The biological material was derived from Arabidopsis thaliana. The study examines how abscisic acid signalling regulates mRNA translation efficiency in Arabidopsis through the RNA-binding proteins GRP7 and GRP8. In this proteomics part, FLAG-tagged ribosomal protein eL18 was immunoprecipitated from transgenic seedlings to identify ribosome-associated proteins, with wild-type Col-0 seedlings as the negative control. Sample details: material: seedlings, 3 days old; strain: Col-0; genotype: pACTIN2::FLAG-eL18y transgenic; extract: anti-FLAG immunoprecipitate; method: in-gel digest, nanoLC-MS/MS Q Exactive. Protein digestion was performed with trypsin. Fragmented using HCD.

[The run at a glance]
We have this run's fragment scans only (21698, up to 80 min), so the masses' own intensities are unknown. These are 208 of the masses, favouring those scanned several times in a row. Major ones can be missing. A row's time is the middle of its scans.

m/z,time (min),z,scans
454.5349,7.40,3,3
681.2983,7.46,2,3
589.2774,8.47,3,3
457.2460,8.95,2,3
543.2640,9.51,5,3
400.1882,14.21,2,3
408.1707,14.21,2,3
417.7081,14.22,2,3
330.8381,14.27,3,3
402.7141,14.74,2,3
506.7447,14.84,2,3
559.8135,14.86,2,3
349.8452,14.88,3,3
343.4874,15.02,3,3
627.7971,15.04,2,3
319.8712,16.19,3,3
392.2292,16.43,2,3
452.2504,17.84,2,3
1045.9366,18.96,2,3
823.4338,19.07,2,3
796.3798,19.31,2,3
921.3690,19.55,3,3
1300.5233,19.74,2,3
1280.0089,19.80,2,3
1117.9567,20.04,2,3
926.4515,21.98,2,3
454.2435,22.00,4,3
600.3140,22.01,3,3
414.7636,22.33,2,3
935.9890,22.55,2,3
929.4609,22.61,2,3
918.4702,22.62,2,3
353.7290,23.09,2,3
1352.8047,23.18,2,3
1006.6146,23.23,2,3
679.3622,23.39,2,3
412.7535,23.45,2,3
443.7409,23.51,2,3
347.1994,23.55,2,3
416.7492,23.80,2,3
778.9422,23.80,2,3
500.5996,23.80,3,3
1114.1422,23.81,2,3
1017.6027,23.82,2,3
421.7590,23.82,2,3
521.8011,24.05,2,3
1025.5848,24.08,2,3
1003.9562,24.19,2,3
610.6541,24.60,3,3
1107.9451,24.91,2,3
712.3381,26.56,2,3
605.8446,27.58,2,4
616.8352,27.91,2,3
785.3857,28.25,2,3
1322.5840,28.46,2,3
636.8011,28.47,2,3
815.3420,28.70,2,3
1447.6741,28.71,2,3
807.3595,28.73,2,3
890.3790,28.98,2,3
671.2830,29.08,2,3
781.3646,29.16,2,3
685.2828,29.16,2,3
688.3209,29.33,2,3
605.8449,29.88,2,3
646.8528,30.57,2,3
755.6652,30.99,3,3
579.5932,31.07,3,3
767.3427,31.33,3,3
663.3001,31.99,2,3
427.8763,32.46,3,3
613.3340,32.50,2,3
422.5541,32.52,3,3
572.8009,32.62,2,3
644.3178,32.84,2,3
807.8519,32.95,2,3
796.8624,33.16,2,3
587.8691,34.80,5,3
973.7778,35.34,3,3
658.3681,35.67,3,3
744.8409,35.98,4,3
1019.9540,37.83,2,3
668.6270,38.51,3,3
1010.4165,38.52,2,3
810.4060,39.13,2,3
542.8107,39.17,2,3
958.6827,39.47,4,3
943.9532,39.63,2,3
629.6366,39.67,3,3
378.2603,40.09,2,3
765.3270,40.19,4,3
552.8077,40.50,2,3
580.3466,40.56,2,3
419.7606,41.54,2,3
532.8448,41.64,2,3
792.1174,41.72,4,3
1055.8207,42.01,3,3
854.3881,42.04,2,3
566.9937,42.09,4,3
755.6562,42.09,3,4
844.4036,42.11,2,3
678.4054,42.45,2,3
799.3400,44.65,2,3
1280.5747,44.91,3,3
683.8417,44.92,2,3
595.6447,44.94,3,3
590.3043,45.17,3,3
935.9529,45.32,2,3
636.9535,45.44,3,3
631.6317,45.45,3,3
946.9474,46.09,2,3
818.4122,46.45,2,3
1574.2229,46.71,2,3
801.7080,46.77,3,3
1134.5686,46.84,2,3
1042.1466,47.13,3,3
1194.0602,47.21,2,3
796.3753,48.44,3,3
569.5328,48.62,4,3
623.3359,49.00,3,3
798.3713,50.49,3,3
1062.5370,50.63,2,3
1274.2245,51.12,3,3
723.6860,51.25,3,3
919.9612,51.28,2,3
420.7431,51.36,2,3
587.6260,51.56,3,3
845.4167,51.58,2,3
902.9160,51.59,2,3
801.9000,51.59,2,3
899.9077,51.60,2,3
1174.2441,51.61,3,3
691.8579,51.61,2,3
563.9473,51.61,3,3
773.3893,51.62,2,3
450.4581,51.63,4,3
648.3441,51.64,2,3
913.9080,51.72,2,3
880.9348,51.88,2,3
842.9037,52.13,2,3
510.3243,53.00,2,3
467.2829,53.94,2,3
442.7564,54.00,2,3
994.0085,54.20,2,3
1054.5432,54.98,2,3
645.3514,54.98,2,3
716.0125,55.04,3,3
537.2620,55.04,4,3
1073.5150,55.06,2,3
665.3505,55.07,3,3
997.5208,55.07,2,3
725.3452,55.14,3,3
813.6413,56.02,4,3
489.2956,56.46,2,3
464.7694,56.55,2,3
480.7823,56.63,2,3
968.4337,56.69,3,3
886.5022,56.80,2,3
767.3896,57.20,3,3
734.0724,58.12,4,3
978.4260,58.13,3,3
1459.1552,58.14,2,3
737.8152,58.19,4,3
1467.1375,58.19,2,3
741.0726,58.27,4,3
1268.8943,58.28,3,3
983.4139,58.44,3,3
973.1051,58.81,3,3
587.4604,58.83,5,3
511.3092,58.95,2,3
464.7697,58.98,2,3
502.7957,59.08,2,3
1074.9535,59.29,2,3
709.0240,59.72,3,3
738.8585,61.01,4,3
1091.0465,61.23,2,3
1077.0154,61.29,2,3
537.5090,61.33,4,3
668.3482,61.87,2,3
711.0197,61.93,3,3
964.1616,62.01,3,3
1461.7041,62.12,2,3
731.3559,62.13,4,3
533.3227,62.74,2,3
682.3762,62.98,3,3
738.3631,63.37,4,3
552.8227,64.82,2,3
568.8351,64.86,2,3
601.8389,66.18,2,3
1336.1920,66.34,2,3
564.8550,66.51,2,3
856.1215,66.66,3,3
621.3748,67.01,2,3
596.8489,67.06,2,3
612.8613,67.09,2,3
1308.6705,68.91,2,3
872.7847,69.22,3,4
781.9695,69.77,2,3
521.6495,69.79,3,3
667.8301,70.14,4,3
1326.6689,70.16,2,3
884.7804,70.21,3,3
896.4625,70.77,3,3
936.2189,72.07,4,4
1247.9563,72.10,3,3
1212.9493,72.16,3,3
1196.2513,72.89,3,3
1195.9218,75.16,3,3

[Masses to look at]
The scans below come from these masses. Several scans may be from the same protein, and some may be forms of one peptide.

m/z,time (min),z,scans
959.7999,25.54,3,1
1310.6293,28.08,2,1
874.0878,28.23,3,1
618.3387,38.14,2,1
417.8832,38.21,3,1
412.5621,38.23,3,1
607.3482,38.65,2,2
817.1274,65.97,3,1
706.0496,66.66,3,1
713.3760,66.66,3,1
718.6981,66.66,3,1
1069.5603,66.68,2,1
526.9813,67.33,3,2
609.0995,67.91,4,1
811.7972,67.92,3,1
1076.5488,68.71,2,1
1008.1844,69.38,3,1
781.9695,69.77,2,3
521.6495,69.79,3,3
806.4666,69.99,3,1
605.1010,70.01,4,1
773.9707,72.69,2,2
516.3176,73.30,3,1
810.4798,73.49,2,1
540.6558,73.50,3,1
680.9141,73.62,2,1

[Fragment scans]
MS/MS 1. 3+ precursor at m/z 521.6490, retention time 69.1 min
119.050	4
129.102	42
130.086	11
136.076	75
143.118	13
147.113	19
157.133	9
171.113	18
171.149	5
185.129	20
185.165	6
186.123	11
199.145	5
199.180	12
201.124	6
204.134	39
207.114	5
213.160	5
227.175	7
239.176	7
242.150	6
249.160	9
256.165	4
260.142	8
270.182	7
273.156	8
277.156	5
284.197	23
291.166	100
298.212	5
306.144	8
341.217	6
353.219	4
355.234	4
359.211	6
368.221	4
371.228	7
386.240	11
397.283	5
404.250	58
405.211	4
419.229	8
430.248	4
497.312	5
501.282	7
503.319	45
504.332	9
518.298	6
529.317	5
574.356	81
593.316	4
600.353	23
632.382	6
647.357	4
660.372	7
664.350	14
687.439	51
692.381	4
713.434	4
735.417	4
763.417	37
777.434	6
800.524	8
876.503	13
Peak assignments: {"147.113": "y(1) +K", "204.134": "y(2) +G", "291.166": "y(3) +S", "404.250": "y(4) +L", "503.319": "y(5) +V", "574.356": "y(6) +A", "687.439": "y(7) +L", "800.524": "y(8) +L", "260.142": "b(2) +MK", "359.211": "b(3) +V", "529.317": "b(5) +VA", "600.353": "b(6) +A", "763.417": "b(7) +Y", "876.503": "b(8) +L", "129.102": "y(1)-H2O", "130.086": "y(1)-NH3", "186.123": "y(2)-H2O", "273.156": "y(3)-H2O", "386.240": "y(4)-H2O", "143.118": "int VA-CO", "157.133": "int LA-CO", "171.113": "int VA", "171.149": "int VV-CO", "185.129": "int LA", "185.165": "int VL-CO", "199.145": "int VV", "199.180": "int LL-CO", "201.124": "int LS", "213.160": "int VL", "227.175": "int LL", "242.150": "int VAA", "249.160": "int YL-CO", "270.182": "int VVA", "277.156": "int YL", "284.197": "int LAV", "298.212": "int LLA", "306.144": "int AAY", "341.217": "int VVAA", "371.228": "int AVLS", "397.283": "int LLAV", "405.211": "int VAAY", "419.229": "int AAYL", "136.076": "immonium Y"}
Candidate peptides:
- MKVVAAYLLAVLSGK [99%]
From: hypothetical protein (AT9943_LOCUS7855, A0A5S9X1S0)

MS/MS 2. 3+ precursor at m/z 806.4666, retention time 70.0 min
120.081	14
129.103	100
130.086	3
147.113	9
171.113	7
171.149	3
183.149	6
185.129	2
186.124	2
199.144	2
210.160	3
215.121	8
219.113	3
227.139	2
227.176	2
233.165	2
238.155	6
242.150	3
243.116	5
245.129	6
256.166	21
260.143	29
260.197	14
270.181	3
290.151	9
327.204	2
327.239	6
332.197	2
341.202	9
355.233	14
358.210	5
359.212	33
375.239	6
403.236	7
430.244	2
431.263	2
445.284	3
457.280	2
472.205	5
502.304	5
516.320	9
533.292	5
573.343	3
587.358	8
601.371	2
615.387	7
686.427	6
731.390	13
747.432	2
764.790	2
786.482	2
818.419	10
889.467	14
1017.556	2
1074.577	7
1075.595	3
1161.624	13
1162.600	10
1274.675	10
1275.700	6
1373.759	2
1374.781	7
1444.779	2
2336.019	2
Peak assignments: {"147.113": "y(1) +K", "260.197": "y(2) +I", "533.292": "y(5) +TGD", "731.390": "y(7) +PT", "818.419": "y(8) +S", "889.467": "y(9) +A", "1017.556": "y(10) +K", "1074.577": "y(11) +G", "1161.624": "y(12) +S", "1274.675": "y(13) +L", "1373.759": "y(14) +V", "1444.779": "y(15) +A", "260.143": "b(2) +MK", "359.212": "b(3) +V", "747.432": "b(7)", "129.103": "y(1)-H2O", "130.086": "y(1)-NH3", "243.116": "b(2)-NH3", "341.202": "b(3)-H2O", "242.150": "int VAA", "270.181": "int VVA", "290.151": "int AAF", "327.239": "int KVV", "332.197": "int AFL", "403.236": "int AAFL", "445.284": "int AFLL", "472.205": "int PTTGD", "120.081": "immonium F"}
Candidate peptides:
- MKVVAAFLLAVLSGKASPTTGDIK [99%]
From: hypothetical protein (AT9943_LOCUS7855, A0A5S9X1S0)

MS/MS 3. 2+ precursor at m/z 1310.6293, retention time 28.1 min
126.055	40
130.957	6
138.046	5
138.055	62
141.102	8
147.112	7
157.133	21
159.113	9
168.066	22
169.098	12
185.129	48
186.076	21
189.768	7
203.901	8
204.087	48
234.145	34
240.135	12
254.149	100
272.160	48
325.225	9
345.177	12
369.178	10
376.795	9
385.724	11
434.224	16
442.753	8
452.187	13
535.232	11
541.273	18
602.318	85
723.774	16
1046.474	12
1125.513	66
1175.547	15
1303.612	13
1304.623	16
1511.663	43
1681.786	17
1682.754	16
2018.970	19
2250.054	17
Peak assignments: no ion series assigned
Candidate peptides: unidentified

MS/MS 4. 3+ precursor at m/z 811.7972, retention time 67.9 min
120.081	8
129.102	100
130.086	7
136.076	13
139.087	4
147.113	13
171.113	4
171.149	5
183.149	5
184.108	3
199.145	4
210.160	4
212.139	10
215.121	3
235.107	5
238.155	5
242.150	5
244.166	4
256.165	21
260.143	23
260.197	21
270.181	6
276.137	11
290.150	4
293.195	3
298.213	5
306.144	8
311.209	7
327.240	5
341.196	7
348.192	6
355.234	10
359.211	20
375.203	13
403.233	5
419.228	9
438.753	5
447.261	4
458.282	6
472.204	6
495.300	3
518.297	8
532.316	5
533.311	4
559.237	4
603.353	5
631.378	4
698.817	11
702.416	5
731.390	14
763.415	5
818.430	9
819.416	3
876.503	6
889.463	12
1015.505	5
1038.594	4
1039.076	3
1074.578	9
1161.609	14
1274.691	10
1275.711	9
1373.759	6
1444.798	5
Relative to scan 1, the neutral mass is about 870.44 Da heavier. Recurring here: that scan's b(2), b(3), b(7), b(8) and y(1). Moved by the same mass: scan 1's y(2) to 1074.578 (y(11) here), y(3) to 1161.609 (y(12) here), y(4) to 1274.691 (y(13) here), y(5) to 1373.759 (y(14) here), y(6) to 1444.798 (y(15) here).
Peak assignments: {"147.113": "y(1) +K", "260.197": "y(2) +I", "731.390": "y(7)", "818.430": "y(8) +S", "889.463": "y(9) +A", "1074.578": "y(11) +GK", "1161.609": "y(12) +S", "1274.691": "y(13) +L", "1373.759": "y(14) +V", "1444.798": "y(15) +A", "260.143": "b(2) +MK", "359.211": "b(3) +V", "458.282": "b(4) +V", "763.415": "b(7) +AAY", "876.503": "b(8) +L", "438.753": "b(8)^2", "495.300": "b(9)^2 +L", "129.102": "y(1)-H2O", "130.086": "y(1)-NH3", "215.121": "y(4)-NH3^2", "341.196": "b(3)-H2O", "242.150": "int VAA", "270.181": "int VVA", "298.213": "int LLA", "306.144": "int AAY", "327.240": "int KVV", "348.192": "int AYL", "419.228": "int AAYL", "472.204": "int PTSAD", "136.076": "immonium Y"}
Candidate peptides:
- MKVVAAYLLAVLSGKASPTSADIK [98%]
From: hypothetical protein (AT9943_LOCUS7855, A0A5S9X1S0)

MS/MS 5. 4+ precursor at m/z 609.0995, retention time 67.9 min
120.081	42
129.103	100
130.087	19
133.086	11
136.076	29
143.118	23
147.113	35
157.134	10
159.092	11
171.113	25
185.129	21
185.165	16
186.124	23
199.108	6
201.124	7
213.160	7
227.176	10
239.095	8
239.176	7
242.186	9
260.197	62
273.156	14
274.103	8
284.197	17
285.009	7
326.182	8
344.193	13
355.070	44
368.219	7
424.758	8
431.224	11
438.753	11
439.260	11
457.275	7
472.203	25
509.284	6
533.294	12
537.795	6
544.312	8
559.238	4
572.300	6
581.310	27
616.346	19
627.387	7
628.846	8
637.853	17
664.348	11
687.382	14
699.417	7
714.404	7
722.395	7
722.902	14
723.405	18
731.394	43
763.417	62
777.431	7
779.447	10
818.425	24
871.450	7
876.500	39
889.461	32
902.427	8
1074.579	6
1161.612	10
Compared with scan 2, this peptide measures about 15.99 Da heavier. Shared peaks include scan 2's y(1), y(2), y(5), y(7), y(8), y(9), y(11) and y(12). Moved by the same mass: that scan's b(7) to 763.417.
Peak assignments: {"147.113": "y(1) +K", "260.197": "y(2) +I", "533.294": "y(5) +TGD", "731.394": "y(7) +PT", "818.425": "y(8) +S", "889.461": "y(9) +A", "509.284": "y(10)^2 +K", "1074.579": "y(11) +G", "537.795": "y(11)^2", "1161.612": "y(12) +S", "581.310": "y(12)^2", "637.853": "y(13)^2 +L", "687.382": "y(14)^2 +V", "722.902": "y(15)^2 +A", "779.447": "y(16)^2 +L", "273.156": "b(5)^2", "616.346": "b(6) +A", "763.417": "b(7) +F", "876.500": "b(8) +L", "438.753": "b(8)^2", "129.103": "y(1)-H2O", "130.087": "y(1)-NH3", "242.186": "y(2)-H2O", "871.450": "y(9)-H2O", "572.300": "y(12)-H2O^2", "628.846": "y(13)-H2O^2", "699.417": "b(7)-CH4SO", "143.118": "int VA-CO", "157.134": "int LA-CO", "171.113": "int VA", "185.129": "int LA", "185.165": "int VL-CO", "186.124": "int GK", "199.108": "int PT", "201.124": "int LS", "213.160": "int VL", "227.176": "int LL", "274.103": "int TGD", "284.197": "int LAV", "344.193": "int SGKA", "472.203": "int PTTGD", "120.081": "immonium F", "723.405": "y(15)^2 iso1"}
Candidate peptides:
- M[Oxidation]KVVAAFLLAVLSGKASPTTGDIK [95%]
From: hypothetical protein (AT9943_LOCUS7855, A0A5S9X1S0)

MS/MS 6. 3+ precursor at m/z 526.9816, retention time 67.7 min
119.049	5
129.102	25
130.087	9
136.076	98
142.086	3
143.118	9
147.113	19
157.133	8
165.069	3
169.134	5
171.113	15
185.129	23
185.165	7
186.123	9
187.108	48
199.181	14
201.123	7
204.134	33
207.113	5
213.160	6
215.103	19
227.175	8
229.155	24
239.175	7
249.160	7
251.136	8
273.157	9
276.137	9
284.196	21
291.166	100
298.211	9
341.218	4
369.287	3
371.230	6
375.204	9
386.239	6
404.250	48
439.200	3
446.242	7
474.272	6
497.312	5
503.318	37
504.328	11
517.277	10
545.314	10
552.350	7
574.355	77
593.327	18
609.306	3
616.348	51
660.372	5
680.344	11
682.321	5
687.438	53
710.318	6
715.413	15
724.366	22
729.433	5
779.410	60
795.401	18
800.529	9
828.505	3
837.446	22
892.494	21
Relative to scan 1, this peptide measures about 16.00 Da heavier. Recurring here: scan 1's y(1), y(2), y(3), y(4), y(5), y(6), y(7) and y(8). Shifted by that mass: scan 1's b(2) to 276.137, b(3) to 375.204, b(5) to 545.314, b(6) to 616.348, b(7) to 779.410.
Peak assignments: {"147.113": "y(1) +K", "204.134": "y(2) +G", "291.166": "y(3) +S", "404.250": "y(4) +L", "503.318": "y(5) +V", "574.355": "y(6) +A", "687.438": "y(7) +L", "800.529": "y(8) +L", "276.137": "b(2) +M[Oxidation]K", "375.204": "b(3) +V", "474.272": "b(4) +V", "545.314": "b(5) +A", "273.157": "b(5)^2", "616.348": "b(6) +A", "779.410": "b(7) +Y", "892.494": "b(8) +L", "129.102": "y(1)-H2O", "130.087": "y(1)-NH3", "186.123": "y(2)-H2O", "187.108": "y(2)-NH3", "386.239": "y(4)-H2O", "552.350": "b(6)-CH4SO", "715.413": "b(7)-CH4SO", "143.118": "int VA-CO", "157.133": "int LA-CO", "171.113": "int VA", "185.129": "int LA", "185.165": "int VL-CO", "199.181": "int LL-CO", "201.123": "int LS", "213.160": "int VL", "227.175": "int LL", "284.196": "int LAV", "298.211": "int LLA", "341.218": "int VVAA", "371.230": "int AVLS", "136.076": "immonium Y"}
Candidate peptides:
- M[Oxidation]KVVAAYLLAVLSGK [99%]
From: hypothetical protein (AT9943_LOCUS7855, A0A5S9X1S0)

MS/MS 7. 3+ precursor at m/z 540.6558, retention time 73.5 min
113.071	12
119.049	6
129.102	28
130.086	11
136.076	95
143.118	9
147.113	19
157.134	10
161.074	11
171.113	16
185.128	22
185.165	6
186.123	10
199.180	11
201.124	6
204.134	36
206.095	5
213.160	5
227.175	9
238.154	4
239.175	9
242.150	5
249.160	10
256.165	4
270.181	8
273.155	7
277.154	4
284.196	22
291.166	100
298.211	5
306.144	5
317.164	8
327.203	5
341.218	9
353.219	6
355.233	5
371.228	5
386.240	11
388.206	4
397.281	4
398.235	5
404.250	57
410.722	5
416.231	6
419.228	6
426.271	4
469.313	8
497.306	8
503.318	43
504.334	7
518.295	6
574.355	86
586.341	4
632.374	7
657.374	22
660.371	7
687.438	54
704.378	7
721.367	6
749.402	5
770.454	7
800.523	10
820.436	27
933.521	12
Peak assignments: {"147.113": "y(1) +K", "204.134": "y(2) +G", "291.166": "y(3) +S", "404.250": "y(4) +L", "503.318": "y(5) +V", "574.355": "y(6) +A", "687.438": "y(7) +L", "800.523": "y(8) +L", "317.164": "b(2) +MK[Carbamidomethyl]", "416.231": "b(3) +V", "586.341": "b(5) +VA", "657.374": "b(6) +A", "820.436": "b(7) +Y", "410.722": "b(7)^2", "933.521": "b(8) +L", "129.102": "y(1)-H2O", "130.086": "y(1)-NH3", "186.123": "y(2)-H2O", "273.155": "y(3)-H2O", "386.240": "y(4)-H2O", "143.118": "int VA-CO", "157.134": "int LA-CO", "171.113": "int VA", "185.128": "int LA", "185.165": "int VL-CO", "199.180": "int LL-CO", "201.124": "int LS", "213.160": "int VL", "227.175": "int LL", "242.150": "int VAA", "249.160": "int YL-CO", "270.181": "int VVA", "277.154": "int YL", "284.196": "int LAV", "298.211": "int LLA", "306.144": "int AAY", "341.218": "int VVAA", "371.228": "int AVLS", "397.281": "int LLAV", "419.228": "int AAYL", "136.076": "immonium Y"}
Candidate peptides:
- MK[Carbamidomethyl]VVAAYLLAVLSGK [25%]
- M[Carbamidomethyl]KVVAAYLLAVLSGK [25%]
- [Carbamidomethyl]-MKVVAAYLLAVLSGK [20%]
From: hypothetical protein (AT9943_LOCUS7855, A0A5S9X1S0), if the peptide is right

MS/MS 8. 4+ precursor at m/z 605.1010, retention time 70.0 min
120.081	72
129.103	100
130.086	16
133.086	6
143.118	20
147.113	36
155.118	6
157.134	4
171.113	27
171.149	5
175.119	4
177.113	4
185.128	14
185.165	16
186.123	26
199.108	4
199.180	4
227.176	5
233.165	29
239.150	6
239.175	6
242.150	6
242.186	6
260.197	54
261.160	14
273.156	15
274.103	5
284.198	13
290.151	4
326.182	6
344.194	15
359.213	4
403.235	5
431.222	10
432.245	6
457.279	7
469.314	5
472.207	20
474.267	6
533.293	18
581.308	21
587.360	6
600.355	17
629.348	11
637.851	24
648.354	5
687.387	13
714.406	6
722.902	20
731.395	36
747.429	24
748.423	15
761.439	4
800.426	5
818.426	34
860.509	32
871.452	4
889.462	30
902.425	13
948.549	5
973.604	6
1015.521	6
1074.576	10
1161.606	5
The same neutral mass as scan 2, in a different charge state and at about the same time. Recurring here: that scan's y(1), y(2), y(5), y(7), y(8), y(9), y(11) and y(12).
Peak assignments: {"147.113": "y(1) +K", "260.197": "y(2) +I", "432.245": "y(4) +GD", "533.293": "y(5) +T", "731.395": "y(7) +PT", "818.426": "y(8) +S", "889.462": "y(9) +A", "1074.576": "y(11) +GK", "1161.606": "y(12) +S", "581.308": "y(12)^2", "637.851": "y(13)^2 +L", "687.387": "y(14)^2 +V", "722.902": "y(15)^2 +A", "359.213": "b(3) +MKV", "600.355": "b(6) +VAA", "747.429": "b(7) +F", "860.509": "b(8) +L", "129.103": "y(1)-H2O", "130.086": "y(1)-NH3", "242.186": "y(2)-H2O", "871.452": "y(9)-H2O", "143.118": "int VA-CO", "157.134": "int LA-CO", "171.113": "int VA", "185.128": "int LA", "186.123": "int GK", "199.108": "int PT", "199.180": "int LL-CO", "227.176": "int LL", "233.165": "int FL-CO", "242.150": "int VAA", "261.160": "int FL", "273.156": "int SGK", "274.103": "int TGD", "284.198": "int LAV", "290.151": "int AAF", "344.194": "int SGKA", "403.235": "int AAFL", "472.207": "int PTTGD", "120.081": "immonium F"}
Candidate peptides:
- MKVVAAFLLAVLSGKASPTTGDIK [99%]
From: hypothetical protein (AT9943_LOCUS7855, A0A5S9X1S0)

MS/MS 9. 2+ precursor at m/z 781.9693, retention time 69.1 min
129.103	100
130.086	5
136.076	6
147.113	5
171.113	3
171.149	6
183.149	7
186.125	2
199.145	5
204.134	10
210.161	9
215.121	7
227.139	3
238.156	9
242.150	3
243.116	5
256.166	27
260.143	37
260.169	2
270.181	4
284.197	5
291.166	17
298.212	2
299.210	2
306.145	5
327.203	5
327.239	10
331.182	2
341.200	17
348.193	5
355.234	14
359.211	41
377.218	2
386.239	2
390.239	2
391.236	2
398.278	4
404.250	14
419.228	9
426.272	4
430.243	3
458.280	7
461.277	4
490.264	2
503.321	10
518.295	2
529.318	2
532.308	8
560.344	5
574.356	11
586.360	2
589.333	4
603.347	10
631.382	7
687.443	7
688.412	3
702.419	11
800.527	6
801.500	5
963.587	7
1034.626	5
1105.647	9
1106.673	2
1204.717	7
Same neutral mass as scan 1, in a different charge state and at about the same time. Shared peaks include that scan's y(1), y(2), y(3), y(4), y(5), y(6), y(7) and y(8).
Peak assignments: {"147.113": "y(1) +K", "204.134": "y(2) +G", "291.166": "y(3) +S", "404.250": "y(4) +L", "503.321": "y(5) +V", "574.356": "y(6) +A", "687.443": "y(7) +L", "800.527": "y(8) +L", "963.587": "y(9) +Y", "1034.626": "y(10) +A", "260.143": "b(2) +MK", "359.211": "b(3) +V", "458.280": "b(4) +V", "529.318": "b(5) +A", "129.103": "y(1)-H2O", "130.086": "y(1)-NH3", "186.125": "y(2)-H2O", "386.239": "y(4)-H2O", "243.116": "b(2)-NH3", "341.200": "b(3)-H2O", "430.243": "b(8)-NH3^2", "171.113": "int VA", "171.149": "int VV-CO", "199.145": "int VV", "242.150": "int VAA", "270.181": "int VVA", "284.197": "int LAV", "298.212": "int LLA", "306.145": "int AAY", "327.239": "int KVV", "348.193": "int AYL", "390.239": "int YLL", "398.278": "int KVVA", "419.228": "int AAYL", "461.277": "int AYLL", "136.076": "immonium Y"}
Candidate peptides:
- MKVVAAYLLAVLSGK [99%]
From: hypothetical protein (AT9943_LOCUS7855, A0A5S9X1S0)

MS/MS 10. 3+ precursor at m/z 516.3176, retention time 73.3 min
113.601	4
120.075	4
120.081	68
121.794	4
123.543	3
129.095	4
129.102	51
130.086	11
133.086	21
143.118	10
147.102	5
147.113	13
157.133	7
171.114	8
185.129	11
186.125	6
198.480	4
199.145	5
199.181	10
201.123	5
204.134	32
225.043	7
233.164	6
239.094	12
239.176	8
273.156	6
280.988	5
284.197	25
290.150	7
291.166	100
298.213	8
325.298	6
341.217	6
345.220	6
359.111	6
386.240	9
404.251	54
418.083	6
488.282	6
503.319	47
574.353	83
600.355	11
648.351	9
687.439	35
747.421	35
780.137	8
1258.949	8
Against scan 8, this peptide measures about 870.44 Da lighter. Recurring here: scan 8's b(6), b(7) and y(1). Moved by the same mass: scan 8's y(11) to 204.134 (y(2) here), y(12) to 291.166 (y(3) here).
Peak assignments: {"147.113": "y(1) +K", "204.134": "y(2) +G", "291.166": "y(3) +S", "404.251": "y(4) +L", "503.319": "y(5) +V", "574.353": "y(6) +A", "687.439": "y(7) +L", "600.355": "b(6)", "747.421": "b(7) +F", "129.102": "y(1)-H2O", "130.086": "y(1)-NH3", "186.125": "y(2)-H2O", "273.156": "y(3)-H2O", "386.240": "y(4)-H2O", "143.118": "int VA-CO", "157.133": "int LA-CO", "171.114": "int VA", "185.129": "int LA", "199.145": "int VV", "201.123": "int LS", "284.197": "int LAV", "290.150": "int AAF", "298.213": "int LLA", "341.217": "int VVAA", "120.081": "immonium F"}
Candidate peptides:
- MKVVAAFLLAVLSGK [99%]
From: hypothetical protein (AT9943_LOCUS7855, A0A5S9X1S0)

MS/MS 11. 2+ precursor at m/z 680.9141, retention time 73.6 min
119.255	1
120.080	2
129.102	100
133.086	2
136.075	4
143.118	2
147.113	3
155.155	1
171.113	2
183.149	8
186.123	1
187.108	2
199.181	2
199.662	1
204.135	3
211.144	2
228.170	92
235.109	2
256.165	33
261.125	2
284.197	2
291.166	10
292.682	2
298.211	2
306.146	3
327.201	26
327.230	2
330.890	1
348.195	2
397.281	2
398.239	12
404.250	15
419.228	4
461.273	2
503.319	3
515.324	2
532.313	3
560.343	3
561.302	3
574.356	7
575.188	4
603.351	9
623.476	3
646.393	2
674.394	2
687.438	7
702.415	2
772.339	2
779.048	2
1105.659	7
Relative to scan 9, this peptide measures about 202.11 Da lighter. The peaks in common include scan 9's y(1), y(2), y(3), y(4), y(5), y(6) and y(7). Moved by the same mass: scan 9's b(4) to 256.165 (b(2) here), b(5) to 327.201 (b(3) here).
Peak assignments: {"147.113": "y(1) +K", "204.135": "y(2) +G", "291.166": "y(3) +S", "404.250": "y(4) +L", "503.319": "y(5) +V", "574.356": "y(6) +A", "687.438": "y(7) +L", "1105.659": "y(11)", "256.165": "b(2) +[Carbamidomethyl]-VV", "327.201": "b(3) +A", "398.239": "b(4) +A", "561.302": "b(5) +Y", "186.123": "y(2)-H2O", "187.108": "y(2)-NH3", "129.102": "a(1)", "228.170": "a(2)", "143.118": "int VA-CO", "171.113": "int VA", "235.109": "int AY", "284.197": "int LAV", "298.211": "int LLA", "306.146": "int AAY", "397.281": "int LLAV", "419.228": "int AAYL", "461.273": "int AYLL", "136.075": "immonium Y"}
Candidate peptides:
- [Carbamidomethyl]-VVAAYLLAVLSGK [75%]
From: hypothetical protein (AT9943_LOCUS7855, A0A5S9X1S0), if the peptide is right

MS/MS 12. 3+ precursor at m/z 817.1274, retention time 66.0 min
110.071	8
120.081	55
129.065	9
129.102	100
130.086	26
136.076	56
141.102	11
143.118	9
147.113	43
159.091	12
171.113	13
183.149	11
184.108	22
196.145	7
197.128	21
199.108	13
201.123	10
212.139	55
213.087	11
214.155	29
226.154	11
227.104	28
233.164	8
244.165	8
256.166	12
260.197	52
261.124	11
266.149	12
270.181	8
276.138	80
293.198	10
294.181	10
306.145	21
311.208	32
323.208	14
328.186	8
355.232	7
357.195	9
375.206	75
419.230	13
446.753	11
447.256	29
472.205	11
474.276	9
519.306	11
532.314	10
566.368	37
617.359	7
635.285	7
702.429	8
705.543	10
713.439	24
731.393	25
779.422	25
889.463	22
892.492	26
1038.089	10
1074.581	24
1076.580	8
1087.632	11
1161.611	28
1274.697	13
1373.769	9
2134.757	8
Against scan 4, the neutral mass is about 15.99 Da heavier. Recurring here: that scan's y(1), y(2), y(7), y(9), y(11), y(12), y(13) and y(14). Shifted by that mass: scan 4's b(2) to 276.138, b(3) to 375.206, b(4) to 474.276, b(7) to 779.422, b(8) to 892.492.
Peak assignments: {"147.113": "y(1) +K", "260.197": "y(2) +I", "731.393": "y(7)", "889.463": "y(9) +AS", "1074.581": "y(11) +GK", "1161.611": "y(12) +S", "1274.697": "y(13) +L", "1373.769": "y(14) +V", "1087.632": "y(22)^2", "276.138": "b(2) +M[Oxidation]K", "375.206": "b(3) +V", "474.276": "b(4) +V", "779.422": "b(7) +AAY", "892.492": "b(8) +L", "446.753": "b(8)^2", "1038.089": "b(21)^2", "129.102": "y(1)-H2O", "130.086": "y(1)-NH3", "212.139": "b(2)-CH4SO", "311.208": "b(3)-CH4SO", "357.195": "b(3)-H2O", "143.118": "int VA-CO", "171.113": "int VA", "199.108": "int PT", "201.123": "int LS", "270.181": "int VVA", "306.145": "int AAY", "419.230": "int AAYL", "472.205": "int PTSAD", "136.076": "immonium Y"}
Candidate peptides:
- M[Oxidation]KVVAAYLLAVLSGKASPTSADIK [99%]
From: hypothetical protein (AT9943_LOCUS7855, A0A5S9X1S0)

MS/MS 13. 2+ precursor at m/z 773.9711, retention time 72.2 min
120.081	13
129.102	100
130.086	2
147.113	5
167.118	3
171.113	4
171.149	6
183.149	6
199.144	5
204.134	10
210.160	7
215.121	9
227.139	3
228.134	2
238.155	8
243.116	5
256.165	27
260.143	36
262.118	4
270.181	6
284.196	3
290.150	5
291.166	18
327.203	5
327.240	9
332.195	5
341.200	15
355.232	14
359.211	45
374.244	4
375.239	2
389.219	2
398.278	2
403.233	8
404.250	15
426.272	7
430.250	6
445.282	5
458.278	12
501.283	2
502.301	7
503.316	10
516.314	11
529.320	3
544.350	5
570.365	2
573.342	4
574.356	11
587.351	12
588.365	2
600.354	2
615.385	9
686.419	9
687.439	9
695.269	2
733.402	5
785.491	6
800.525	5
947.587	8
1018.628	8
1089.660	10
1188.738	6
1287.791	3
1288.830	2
Same neutral mass as scan 10, in a different charge state. The peaks in common include scan 10's b(6), y(1), y(2), y(3), y(4), y(5), y(6) and y(7).
Peak assignments: {"147.113": "y(1) +K", "204.134": "y(2) +G", "291.166": "y(3) +S", "404.250": "y(4) +L", "503.316": "y(5) +V", "574.356": "y(6) +A", "687.439": "y(7) +L", "800.525": "y(8) +L", "947.587": "y(9) +F", "1018.628": "y(10) +A", "1089.660": "y(11) +A", "1188.738": "y(12) +V", "260.143": "b(2) +MK", "359.211": "b(3) +V", "458.278": "b(4) +V", "529.320": "b(5) +A", "600.354": "b(6) +A", "129.102": "y(1)-H2O", "130.086": "y(1)-NH3", "243.116": "b(2)-NH3", "341.200": "b(3)-H2O", "171.113": "int VA", "171.149": "int VV-CO", "199.144": "int VV", "270.181": "int VVA", "284.196": "int LAV", "290.150": "int AAF", "327.240": "int KVV", "332.195": "int AFL", "374.244": "int FLL", "389.219": "int VAAF", "398.278": "int KVVA", "403.233": "int AAFL", "445.282": "int AFLL", "120.081": "immonium F"}
Candidate peptides:
- MKVVAAFLLAVLSGK [99%]
From: hypothetical protein (AT9943_LOCUS7855, A0A5S9X1S0)

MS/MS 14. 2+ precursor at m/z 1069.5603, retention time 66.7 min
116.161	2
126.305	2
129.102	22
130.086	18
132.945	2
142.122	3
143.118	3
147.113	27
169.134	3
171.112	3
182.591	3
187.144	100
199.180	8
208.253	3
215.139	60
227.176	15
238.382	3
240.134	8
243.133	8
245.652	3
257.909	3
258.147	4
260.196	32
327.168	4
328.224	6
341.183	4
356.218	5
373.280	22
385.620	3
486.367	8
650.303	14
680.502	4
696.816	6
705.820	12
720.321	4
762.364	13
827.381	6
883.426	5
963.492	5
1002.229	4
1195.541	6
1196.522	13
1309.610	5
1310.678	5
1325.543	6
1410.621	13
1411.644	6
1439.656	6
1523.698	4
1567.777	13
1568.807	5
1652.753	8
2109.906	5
Peak assignments: {"147.113": "y(1) +K", "260.196": "y(2) +L", "373.280": "y(3) +L", "486.367": "y(4) +L", "1310.678": "y(11)", "1567.777": "y(14) +GAE", "215.139": "b(2) +TI", "328.224": "b(3) +L", "1195.541": "b(12)", "1410.621": "b(14) +SQ", "1652.753": "b(16) +IE", "129.102": "y(1)-H2O", "130.086": "y(1)-NH3", "187.144": "a(2)", "143.118": "int LG-CO", "171.112": "int LG", "199.180": "int IL-CO", "227.176": "int IL", "243.133": "int IE", "356.218": "int IEL"}
Candidate peptides:
- TILGSVGAETEDSQIELLLK, carrying a sodium ion in place of a proton (+21.982 Da) at an undetermined site [90%]
From: hypothetical protein (AT9943_LOCUS7855, A0A5S9X1S0)

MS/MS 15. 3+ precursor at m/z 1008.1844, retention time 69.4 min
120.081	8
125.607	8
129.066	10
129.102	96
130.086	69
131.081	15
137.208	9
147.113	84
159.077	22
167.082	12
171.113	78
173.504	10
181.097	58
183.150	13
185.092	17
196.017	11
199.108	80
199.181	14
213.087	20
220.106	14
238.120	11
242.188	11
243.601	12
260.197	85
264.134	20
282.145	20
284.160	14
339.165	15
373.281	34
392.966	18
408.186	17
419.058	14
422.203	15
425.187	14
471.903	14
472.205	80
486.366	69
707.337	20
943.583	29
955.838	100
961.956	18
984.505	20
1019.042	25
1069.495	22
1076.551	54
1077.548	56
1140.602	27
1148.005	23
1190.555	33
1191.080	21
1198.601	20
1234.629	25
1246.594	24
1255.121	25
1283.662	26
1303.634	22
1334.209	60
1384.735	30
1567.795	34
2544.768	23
Peak assignments: {"147.113": "y(1) +K", "260.197": "y(2) +L", "373.281": "y(3) +L", "486.366": "y(4) +L", "943.583": "y(8)", "1567.795": "y(14)", "1019.042": "y(19)^2", "1076.551": "y(20)^2 +D", "1140.602": "y(21)^2 +K", "984.505": "y(28)^3", "159.077": "b(2) +AS", "129.102": "y(1)-H2O", "130.086": "y(1)-NH3", "242.188": "y(2)-H2O", "238.120": "b(3)-H2O", "339.165": "b(4)-H2O", "131.081": "a(2)", "472.205": "int PTTGD"}
Candidate peptides:
- ASPTTGDIKDILGSVGAETEDSQIELLLK with a sodium ion in place of a proton (+21.982 Da) (unlocalised) [40%]
From: hypothetical protein (AT9943_LOCUS7855, A0A5S9X1S0), if the peptide is right

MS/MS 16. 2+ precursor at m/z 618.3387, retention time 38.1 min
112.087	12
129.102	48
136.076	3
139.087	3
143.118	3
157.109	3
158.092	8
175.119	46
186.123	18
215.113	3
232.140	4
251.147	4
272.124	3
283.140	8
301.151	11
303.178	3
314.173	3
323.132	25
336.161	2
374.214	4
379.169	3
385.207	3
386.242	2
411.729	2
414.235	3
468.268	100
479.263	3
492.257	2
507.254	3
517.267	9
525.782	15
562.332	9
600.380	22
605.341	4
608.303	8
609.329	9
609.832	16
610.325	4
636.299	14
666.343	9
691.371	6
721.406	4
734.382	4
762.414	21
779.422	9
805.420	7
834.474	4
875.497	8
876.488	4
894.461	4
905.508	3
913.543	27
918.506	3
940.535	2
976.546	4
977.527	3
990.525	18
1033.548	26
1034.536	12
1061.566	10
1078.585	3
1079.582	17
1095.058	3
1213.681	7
Peak assignments: no ion series assigned
Candidate peptides: none found

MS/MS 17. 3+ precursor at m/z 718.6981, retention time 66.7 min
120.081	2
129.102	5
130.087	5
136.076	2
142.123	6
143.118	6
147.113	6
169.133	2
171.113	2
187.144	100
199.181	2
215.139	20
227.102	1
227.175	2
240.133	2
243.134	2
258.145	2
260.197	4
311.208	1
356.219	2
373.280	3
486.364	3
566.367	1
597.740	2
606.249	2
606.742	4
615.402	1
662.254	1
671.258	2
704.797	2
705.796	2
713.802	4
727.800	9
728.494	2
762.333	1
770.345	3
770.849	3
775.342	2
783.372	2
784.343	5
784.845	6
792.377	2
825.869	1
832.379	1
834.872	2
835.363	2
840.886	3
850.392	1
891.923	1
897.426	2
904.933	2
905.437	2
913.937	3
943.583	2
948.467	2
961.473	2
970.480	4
Relative to scan 14, the neutral mass is about 15.97 Da heavier. Shared peaks include scan 14's b(2), y(1), y(2), y(3) and y(4).
Peak assignments: {"147.113": "y(1) +K", "260.197": "y(2) +L", "373.280": "y(3) +L", "187.144": "y(3)^2", "486.364": "y(4) +L", "615.402": "y(5) +E", "728.494": "y(6) +I", "943.583": "y(8) +SQ", "792.377": "y(14)^2", "913.937": "y(17)^2 +GSV", "970.480": "y(18)^2 +L", "215.139": "b(2) +TI", "129.102": "y(1)-H2O", "130.087": "y(1)-NH3", "783.372": "y(14)-H2O^2", "904.933": "y(17)-H2O^2", "961.473": "y(18)-H2O^2", "143.118": "int LG-CO", "171.113": "int LG", "199.181": "int IL-CO", "227.175": "int IL", "240.133": "int LGS-H2O", "243.134": "int IE", "258.145": "int LGS", "356.219": "int IEL", "905.437": "y(17)-H2O^2 iso1"}
Candidate peptides:
- TILGSVGAETEDSQIELLLK and a calcium ion in place of two protons (+37.947 Da), position not fixed by the fragments [90%]
From: hypothetical protein (AT9943_LOCUS7855, A0A5S9X1S0)

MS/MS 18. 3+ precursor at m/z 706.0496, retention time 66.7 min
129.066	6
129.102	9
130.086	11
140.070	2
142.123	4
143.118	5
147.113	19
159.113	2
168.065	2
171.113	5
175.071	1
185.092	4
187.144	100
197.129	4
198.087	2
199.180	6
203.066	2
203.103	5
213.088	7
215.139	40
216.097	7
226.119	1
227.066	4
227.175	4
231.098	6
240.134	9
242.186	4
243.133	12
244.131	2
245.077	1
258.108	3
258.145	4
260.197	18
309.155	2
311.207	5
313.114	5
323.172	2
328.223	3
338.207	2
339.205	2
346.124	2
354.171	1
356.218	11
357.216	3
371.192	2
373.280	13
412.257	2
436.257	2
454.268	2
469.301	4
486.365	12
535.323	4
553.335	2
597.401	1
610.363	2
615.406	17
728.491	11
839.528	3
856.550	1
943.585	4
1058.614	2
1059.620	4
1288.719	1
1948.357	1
Relative to scan 14, the neutral mass is about 21.98 Da lighter. The peaks in common include that scan's b(2), b(3), y(1), y(2), y(3) and y(4).
Peak assignments: {"147.113": "y(1) +K", "260.197": "y(2) +L", "373.280": "y(3) +L", "187.144": "y(3)^2", "486.365": "y(4) +L", "615.406": "y(5) +E", "728.491": "y(6) +I", "856.550": "y(7) +Q", "943.585": "y(8) +S", "1058.614": "y(9) +D", "215.139": "b(2) +TI", "328.223": "b(3) +L", "129.102": "y(1)-H2O", "130.086": "y(1)-NH3", "242.186": "y(2)-H2O", "597.401": "y(5)-H2O", "839.528": "y(7)-NH3", "197.129": "b(2)-H2O", "454.268": "b(5)-H2O", "553.335": "b(6)-H2O", "129.066": "int GA", "143.118": "int LG-CO", "171.113": "int LG", "175.071": "int DS-CO", "198.087": "int SQ-H2O", "199.180": "int IL-CO", "203.066": "int DS", "203.103": "int ET-CO", "213.088": "int ET-H2O", "216.097": "int SQ", "226.119": "int GSV-H2O", "227.066": "int ED-H2O", "227.175": "int IL", "231.098": "int ET", "240.134": "int LGS-H2O", "243.133": "int IE", "244.131": "int GSV", "245.077": "int ED", "258.108": "int GAE", "258.145": "int LGS", "338.207": "int IEL-H2O", "346.124": "int TED", "356.218": "int IEL", "357.216": "int LGSV", "371.192": "int QIE", "469.301": "int IELL"}
Candidate peptides:
- TILGSVGAETEDSQIELLLK [99%]
From: hypothetical protein (AT9943_LOCUS7855, A0A5S9X1S0)

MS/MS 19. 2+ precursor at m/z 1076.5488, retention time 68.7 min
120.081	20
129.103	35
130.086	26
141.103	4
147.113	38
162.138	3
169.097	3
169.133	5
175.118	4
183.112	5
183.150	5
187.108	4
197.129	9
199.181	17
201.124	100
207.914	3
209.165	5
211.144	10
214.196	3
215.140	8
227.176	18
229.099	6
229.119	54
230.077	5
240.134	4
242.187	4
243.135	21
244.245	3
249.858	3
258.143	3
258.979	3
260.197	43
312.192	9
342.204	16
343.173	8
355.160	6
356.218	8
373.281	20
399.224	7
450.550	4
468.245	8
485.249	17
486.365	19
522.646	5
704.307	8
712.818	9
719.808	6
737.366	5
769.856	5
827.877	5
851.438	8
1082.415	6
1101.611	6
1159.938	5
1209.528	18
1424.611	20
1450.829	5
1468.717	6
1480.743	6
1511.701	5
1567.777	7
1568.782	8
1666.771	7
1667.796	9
Peak assignments: {"147.113": "y(1) +K", "260.197": "y(2) +L", "373.281": "y(3) +L", "486.365": "y(4) +L", "1567.777": "y(14)", "229.119": "b(2) +DI", "342.204": "b(3) +L", "399.224": "b(4) +G", "1209.528": "b(12)", "1424.611": "b(14) +SQ", "129.103": "y(1)-H2O", "130.086": "y(1)-NH3", "242.187": "y(2)-H2O", "468.245": "b(5)-H2O", "201.124": "a(2)", "169.097": "int SV-H2O", "187.108": "int SV", "199.181": "int IL-CO", "215.140": "int IE-CO", "227.176": "int IL", "240.134": "int LGS-H2O", "243.135": "int IE", "258.143": "int LGS", "356.218": "int IEL", "1568.782": "y(14) iso1"}
Candidate peptides:
- DILGSVGAETEDSQIELLLK with a sodium ion in place of a proton (+21.982 Da) (unlocalised) [90%]
From: hypothetical protein (AT9943_LOCUS7855, A0A5S9X1S0)

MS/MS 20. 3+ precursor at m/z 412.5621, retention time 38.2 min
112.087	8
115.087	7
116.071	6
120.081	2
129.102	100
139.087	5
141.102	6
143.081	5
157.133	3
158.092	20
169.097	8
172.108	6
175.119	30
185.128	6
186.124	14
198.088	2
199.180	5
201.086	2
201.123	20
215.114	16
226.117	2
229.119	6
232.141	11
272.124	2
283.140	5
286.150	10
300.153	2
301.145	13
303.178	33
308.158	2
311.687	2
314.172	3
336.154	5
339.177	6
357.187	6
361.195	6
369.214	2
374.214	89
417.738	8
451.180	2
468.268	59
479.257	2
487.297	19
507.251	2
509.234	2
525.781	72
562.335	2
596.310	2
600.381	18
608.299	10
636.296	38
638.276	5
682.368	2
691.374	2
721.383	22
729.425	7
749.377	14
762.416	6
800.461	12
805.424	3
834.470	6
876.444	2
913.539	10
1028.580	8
Peak assignments: {"175.119": "y(1) +R", "232.141": "y(2) +G", "303.178": "y(3) +A", "374.214": "y(4) +A", "487.297": "y(5) +I", "600.381": "y(6) +L", "729.425": "y(7) +E", "800.461": "y(8) +A", "913.539": "y(9) +L", "525.781": "y(10)^2 +D[Cation:Na]", "186.124": "b(2) +GK", "507.251": "b(5) +D[Cation:Na]LA", "636.296": "b(6) +E", "749.377": "b(7) +L", "158.092": "y(1)-NH3", "215.114": "y(2)-NH3", "286.150": "y(3)-NH3", "357.187": "y(4)-NH3", "169.097": "b(2)-NH3", "479.257": "a(5)", "608.299": "a(6)", "721.383": "a(7)", "115.087": "int AA-CO", "143.081": "int AA", "157.133": "int LA-CO", "185.128": "int LA", "201.086": "int AE", "314.172": "int LAE", "451.180": "int D[Cation:Na]LAE", "112.087": "immonium R-NH3"}
Candidate peptides:
- GKDLAELIAAGR, carrying a sodium ion in place of a proton (+21.982 Da) at an undetermined site [90%]
From: hypothetical protein (AT9943_LOCUS7855, A0A5S9X1S0) (or a close relative)

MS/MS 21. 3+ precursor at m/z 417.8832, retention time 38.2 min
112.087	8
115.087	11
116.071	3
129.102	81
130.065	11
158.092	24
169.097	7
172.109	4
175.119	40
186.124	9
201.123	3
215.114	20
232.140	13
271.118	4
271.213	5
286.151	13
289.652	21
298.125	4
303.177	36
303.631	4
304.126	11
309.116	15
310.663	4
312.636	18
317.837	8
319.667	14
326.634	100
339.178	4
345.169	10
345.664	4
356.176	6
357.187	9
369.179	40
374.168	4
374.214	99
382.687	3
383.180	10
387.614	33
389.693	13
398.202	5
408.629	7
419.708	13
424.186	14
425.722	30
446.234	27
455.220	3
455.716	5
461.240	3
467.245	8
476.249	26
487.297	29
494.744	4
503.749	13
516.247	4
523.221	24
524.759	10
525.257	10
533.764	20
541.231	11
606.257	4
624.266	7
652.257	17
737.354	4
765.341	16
Relative to scan 20, the neutral mass is about 15.96 Da heavier. The peaks in common include scan 20's b(2), y(1), y(2), y(3), y(4) and y(5). Moved by the same mass, divided by the ion's charge: scan 20's b(6) to 652.257, b(7) to 765.341, y(10)^2 to 533.764.
Peak assignments: {"175.119": "y(1) +R", "232.140": "y(2) +G", "303.177": "y(3) +A", "374.214": "y(4) +A", "487.297": "y(5) +I", "419.708": "y(8)^2 +AE[Cation:Ca]L", "476.249": "y(9)^2 +L", "317.837": "y(9)^3", "533.764": "y(10)^2 +D", "356.176": "y(10)^3", "186.124": "b(2) +GK", "652.257": "b(6)", "326.634": "b(6)^2", "765.341": "b(7) +L", "383.180": "b(7)^2", "158.092": "y(1)-NH3", "215.114": "y(2)-NH3", "286.151": "y(3)-NH3", "357.187": "y(4)-NH3", "467.245": "y(9)-H2O^2", "524.759": "y(10)-H2O^2", "169.097": "b(2)-NH3", "374.168": "b(7)-H2O^2", "624.266": "a(6)", "737.354": "a(7)", "112.087": "immonium R-NH3", "525.257": "y(10)-H2O^2 iso1"}
Candidate peptides:
- GKDLAELIAAGR + a calcium ion in place of two protons (+37.947 Da) (site open) [90%]
From: hypothetical protein (AT9943_LOCUS7855, A0A5S9X1S0) (or a close relative)

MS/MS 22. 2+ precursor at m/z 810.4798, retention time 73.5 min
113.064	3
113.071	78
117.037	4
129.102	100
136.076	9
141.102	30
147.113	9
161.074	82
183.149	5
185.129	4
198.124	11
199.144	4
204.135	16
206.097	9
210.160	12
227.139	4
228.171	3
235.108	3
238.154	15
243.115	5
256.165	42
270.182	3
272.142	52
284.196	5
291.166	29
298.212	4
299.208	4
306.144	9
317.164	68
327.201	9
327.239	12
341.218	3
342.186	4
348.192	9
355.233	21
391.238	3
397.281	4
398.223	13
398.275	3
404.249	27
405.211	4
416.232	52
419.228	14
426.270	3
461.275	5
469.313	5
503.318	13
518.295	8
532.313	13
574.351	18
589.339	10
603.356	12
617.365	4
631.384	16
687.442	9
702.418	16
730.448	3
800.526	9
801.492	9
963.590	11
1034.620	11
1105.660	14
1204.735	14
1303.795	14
Peak assignments: {"147.113": "y(1) +K", "204.135": "y(2) +G", "291.166": "y(3) +S", "404.249": "y(4) +L", "503.318": "y(5) +V", "574.351": "y(6) +A", "687.442": "y(7) +L", "800.526": "y(8) +L", "963.590": "y(9) +Y", "1034.620": "y(10) +A", "1105.660": "y(11) +A", "1204.735": "y(12) +V", "1303.795": "y(13) +V", "317.164": "b(2) +M[Carbamidomethyl]K", "416.232": "b(3) +V", "129.102": "y(1)-H2O", "398.223": "b(3)-H2O", "161.074": "a(1)", "185.129": "int LA", "199.144": "int VV", "228.171": "int KV", "235.108": "int AY", "270.182": "int VVA", "284.196": "int LAV", "298.212": "int LLA", "306.144": "int AAY", "327.239": "int KVV", "341.218": "int VVAA", "348.192": "int AYL", "397.281": "int LLAV", "398.275": "int KVVA", "405.211": "int VAAY", "419.228": "int AAYL", "461.275": "int AYLL", "136.076": "immonium Y"}
Candidate peptides:
- M[Carbamidomethyl]KVVAAYLLAVLSGK [40%]
- [Carbamidomethyl]-MKVVAAYLLAVLSGK [25%]
- MK[Carbamidomethyl]VVAAYLLAVLSGK [10%]
From: hypothetical protein (AT9943_LOCUS7855, A0A5S9X1S0), if the peptide is right

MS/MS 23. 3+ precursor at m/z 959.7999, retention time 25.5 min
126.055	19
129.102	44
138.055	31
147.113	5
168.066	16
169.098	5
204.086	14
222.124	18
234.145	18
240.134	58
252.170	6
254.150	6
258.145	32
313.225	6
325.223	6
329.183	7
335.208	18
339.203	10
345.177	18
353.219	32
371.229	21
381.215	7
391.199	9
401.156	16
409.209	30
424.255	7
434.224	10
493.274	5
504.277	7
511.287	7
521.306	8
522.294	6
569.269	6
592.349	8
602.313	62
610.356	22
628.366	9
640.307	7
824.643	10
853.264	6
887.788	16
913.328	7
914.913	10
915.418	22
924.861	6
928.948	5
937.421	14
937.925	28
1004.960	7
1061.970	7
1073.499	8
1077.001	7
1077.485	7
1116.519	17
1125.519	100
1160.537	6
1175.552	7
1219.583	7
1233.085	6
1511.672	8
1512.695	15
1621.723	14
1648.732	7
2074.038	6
Peak assignments: no ion series assigned
Candidate peptides: unassigned

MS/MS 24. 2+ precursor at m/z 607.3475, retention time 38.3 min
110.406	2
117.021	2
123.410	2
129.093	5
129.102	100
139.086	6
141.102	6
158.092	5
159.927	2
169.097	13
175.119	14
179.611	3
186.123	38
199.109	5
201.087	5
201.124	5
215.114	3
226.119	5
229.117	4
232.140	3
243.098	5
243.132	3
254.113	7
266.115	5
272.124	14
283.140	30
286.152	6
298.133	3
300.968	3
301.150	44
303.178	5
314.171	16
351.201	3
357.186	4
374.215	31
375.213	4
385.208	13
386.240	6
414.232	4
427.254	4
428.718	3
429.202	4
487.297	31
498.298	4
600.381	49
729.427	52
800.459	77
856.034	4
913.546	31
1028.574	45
Compared with scan 20, the neutral mass is about 21.98 Da lighter. Shared peaks include that scan's y(2), y(3), y(4), y(5), y(6), y(7), y(8) and y(9).
Peak assignments: {"175.119": "y(1) +R", "232.140": "y(2) +G", "303.178": "y(3) +A", "374.215": "y(4) +A", "487.297": "y(5) +I", "600.381": "y(6) +L", "729.427": "y(7) +E", "800.459": "y(8) +A", "913.546": "y(9) +L", "1028.574": "y(10) +D", "186.123": "b(2) +GK", "301.150": "b(3) +D", "414.232": "b(4) +L", "158.092": "y(1)-NH3", "215.114": "y(2)-NH3", "286.152": "y(3)-NH3", "357.186": "y(4)-NH3", "169.097": "b(2)-NH3", "283.140": "b(3)-H2O", "386.240": "a(4)", "201.087": "int AE", "201.124": "int DL-CO", "229.117": "int DL", "243.132": "int EL", "314.171": "int LAE", "427.254": "int LAEL"}
Candidate peptides:
- GKDLAELIAAGR [99%]
From: hypothetical protein (AT9943_LOCUS7855, A0A5S9X1S0) (or a close relative)

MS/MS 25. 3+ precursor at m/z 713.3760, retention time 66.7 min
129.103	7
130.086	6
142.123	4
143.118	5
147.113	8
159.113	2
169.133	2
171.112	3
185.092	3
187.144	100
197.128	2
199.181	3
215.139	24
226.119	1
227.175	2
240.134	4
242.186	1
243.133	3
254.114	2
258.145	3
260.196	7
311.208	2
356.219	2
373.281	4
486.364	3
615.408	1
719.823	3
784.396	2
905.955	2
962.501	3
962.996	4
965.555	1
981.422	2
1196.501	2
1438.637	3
Peak assignments: {"147.113": "y(1) +K", "260.196": "y(2) +L", "373.281": "y(3) +L", "187.144": "y(3)^2", "486.364": "y(4) +L", "615.408": "y(5) +E", "784.396": "y(14)^2", "905.955": "y(17)^2 +GSV", "962.501": "y(18)^2 +L", "215.139": "b(2) +TI", "129.103": "y(1)-H2O", "130.086": "y(1)-NH3", "242.186": "y(2)-H2O", "197.128": "b(2)-H2O", "143.118": "int LG-CO", "171.112": "int LG", "199.181": "int IL-CO", "227.175": "int IL", "240.134": "int LGS-H2O", "243.133": "int IE", "258.145": "int LGS", "356.219": "int IEL", "962.996": "y(18)^2 iso1"}
Candidate peptides:
- TILGSVGAETEDSQIELLLK plus a sodium ion in place of a proton (+21.982 Da), site not determined [40%]
From: hypothetical protein (AT9943_LOCUS7855, A0A5S9X1S0), if the peptide is right

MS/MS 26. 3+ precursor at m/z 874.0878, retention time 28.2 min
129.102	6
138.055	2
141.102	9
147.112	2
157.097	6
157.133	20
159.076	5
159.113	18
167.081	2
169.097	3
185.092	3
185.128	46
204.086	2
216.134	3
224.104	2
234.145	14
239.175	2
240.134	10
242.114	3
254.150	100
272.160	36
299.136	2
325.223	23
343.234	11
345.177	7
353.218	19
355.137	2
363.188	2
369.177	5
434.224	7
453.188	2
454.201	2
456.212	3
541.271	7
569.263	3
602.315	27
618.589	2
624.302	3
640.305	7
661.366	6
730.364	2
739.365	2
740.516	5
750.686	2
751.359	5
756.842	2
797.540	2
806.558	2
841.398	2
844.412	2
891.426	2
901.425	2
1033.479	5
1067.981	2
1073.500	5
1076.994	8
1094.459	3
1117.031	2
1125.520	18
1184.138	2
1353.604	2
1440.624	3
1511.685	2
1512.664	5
Peak assignments: no ion series assigned
Candidate peptides: unassigned

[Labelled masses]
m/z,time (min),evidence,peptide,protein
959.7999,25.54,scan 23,unknown,-
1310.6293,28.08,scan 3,unknown,-
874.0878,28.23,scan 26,unknown,-
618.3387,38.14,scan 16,unknown,-
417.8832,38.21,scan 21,GKDLAELIAAGR with a calcium ion in place of two protons (+37.947 Da) (unlocalised),hypothetical protein (A0A5S9X1S0) (or a close relative)
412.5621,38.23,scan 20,"GKDLAELIAAGR and a sodium ion in place of a proton (+21.982 Da), position not fixed by the fragments",hypothetical protein (A0A5S9X1S0) (or a close relative)
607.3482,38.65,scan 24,GKDLAELIAAGR,hypothetical protein (A0A5S9X1S0) (or a close relative)
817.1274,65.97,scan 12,M[Oxidation]KVVAAYLLAVLSGKASPTSADIK,hypothetical protein (A0A5S9X1S0)
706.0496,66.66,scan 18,TILGSVGAETEDSQIELLLK,hypothetical protein (A0A5S9X1S0)
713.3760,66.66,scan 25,"TILGSVGAETEDSQIELLLK and a sodium ion in place of a proton (+21.982 Da), position not fixed by the fragments (only a guess)","hypothetical protein (A0A5S9X1S0), if the peptide is right"
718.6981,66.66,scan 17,"TILGSVGAETEDSQIELLLK, carrying a calcium ion in place of two protons (+37.947 Da) at an undetermined site",hypothetical protein (A0A5S9X1S0)
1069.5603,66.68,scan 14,TILGSVGAETEDSQIELLLK with a sodium ion in place of a proton (+21.982 Da); the site is not settled,hypothetical protein (A0A5S9X1S0)
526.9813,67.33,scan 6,M[Oxidation]KVVAAYLLAVLSGK,hypothetical protein (A0A5S9X1S0)
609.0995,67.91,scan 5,M[Oxidation]KVVAAFLLAVLSGKASPTTGDIK,hypothetical protein (A0A5S9X1S0)
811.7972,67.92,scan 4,MKVVAAYLLAVLSGKASPTSADIK,hypothetical protein (A0A5S9X1S0)
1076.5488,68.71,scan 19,"DILGSVGAETEDSQIELLLK, carrying a sodium ion in place of a proton (+21.982 Da) at an undetermined site",hypothetical protein (A0A5S9X1S0)
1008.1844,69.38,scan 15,ASPTTGDIKDILGSVGAETEDSQIELLLK + a sodium ion in place of a proton (+21.982 Da) (site open) (only a guess),"hypothetical protein (A0A5S9X1S0), if the peptide is right"
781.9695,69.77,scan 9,MKVVAAYLLAVLSGK,hypothetical protein (A0A5S9X1S0)
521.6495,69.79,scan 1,MKVVAAYLLAVLSGK,hypothetical protein (A0A5S9X1S0)
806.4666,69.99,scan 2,MKVVAAFLLAVLSGKASPTTGDIK,hypothetical protein (A0A5S9X1S0)
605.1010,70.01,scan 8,MKVVAAFLLAVLSGKASPTTGDIK,hypothetical protein (A0A5S9X1S0)
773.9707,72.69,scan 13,MKVVAAFLLAVLSGK,hypothetical protein (A0A5S9X1S0)
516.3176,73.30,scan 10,MKVVAAFLLAVLSGK,hypothetical protein (A0A5S9X1S0)
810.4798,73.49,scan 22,M[Carbamidomethyl]KVVAAYLLAVLSGK (only a guess),"hypothetical protein (A0A5S9X1S0), if the peptide is right"
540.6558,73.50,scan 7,MK[Carbamidomethyl]VVAAYLLAVLSGK (only a guess),"hypothetical protein (A0A5S9X1S0), if the peptide is right"
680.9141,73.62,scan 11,[Carbamidomethyl]-VVAAYLLAVLSGK (uncertain),"hypothetical protein (A0A5S9X1S0), if the peptide is right"

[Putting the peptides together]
- Scans 1, 2, 4, 5, 6, 8, 9, 10, 12, 13, 14, 17, 18, 19, 20, 21 and 24: 7 peptides of hypothetical protein (AT9943_LOCUS7855, A0A5S9X1S0). These scans cover residues 1-44, 48-59 and 172-215 of its 286 residues. 1 of the peptides could also come from a close relative. Scans 7, 11, 15, 22 and 25 may belong here too.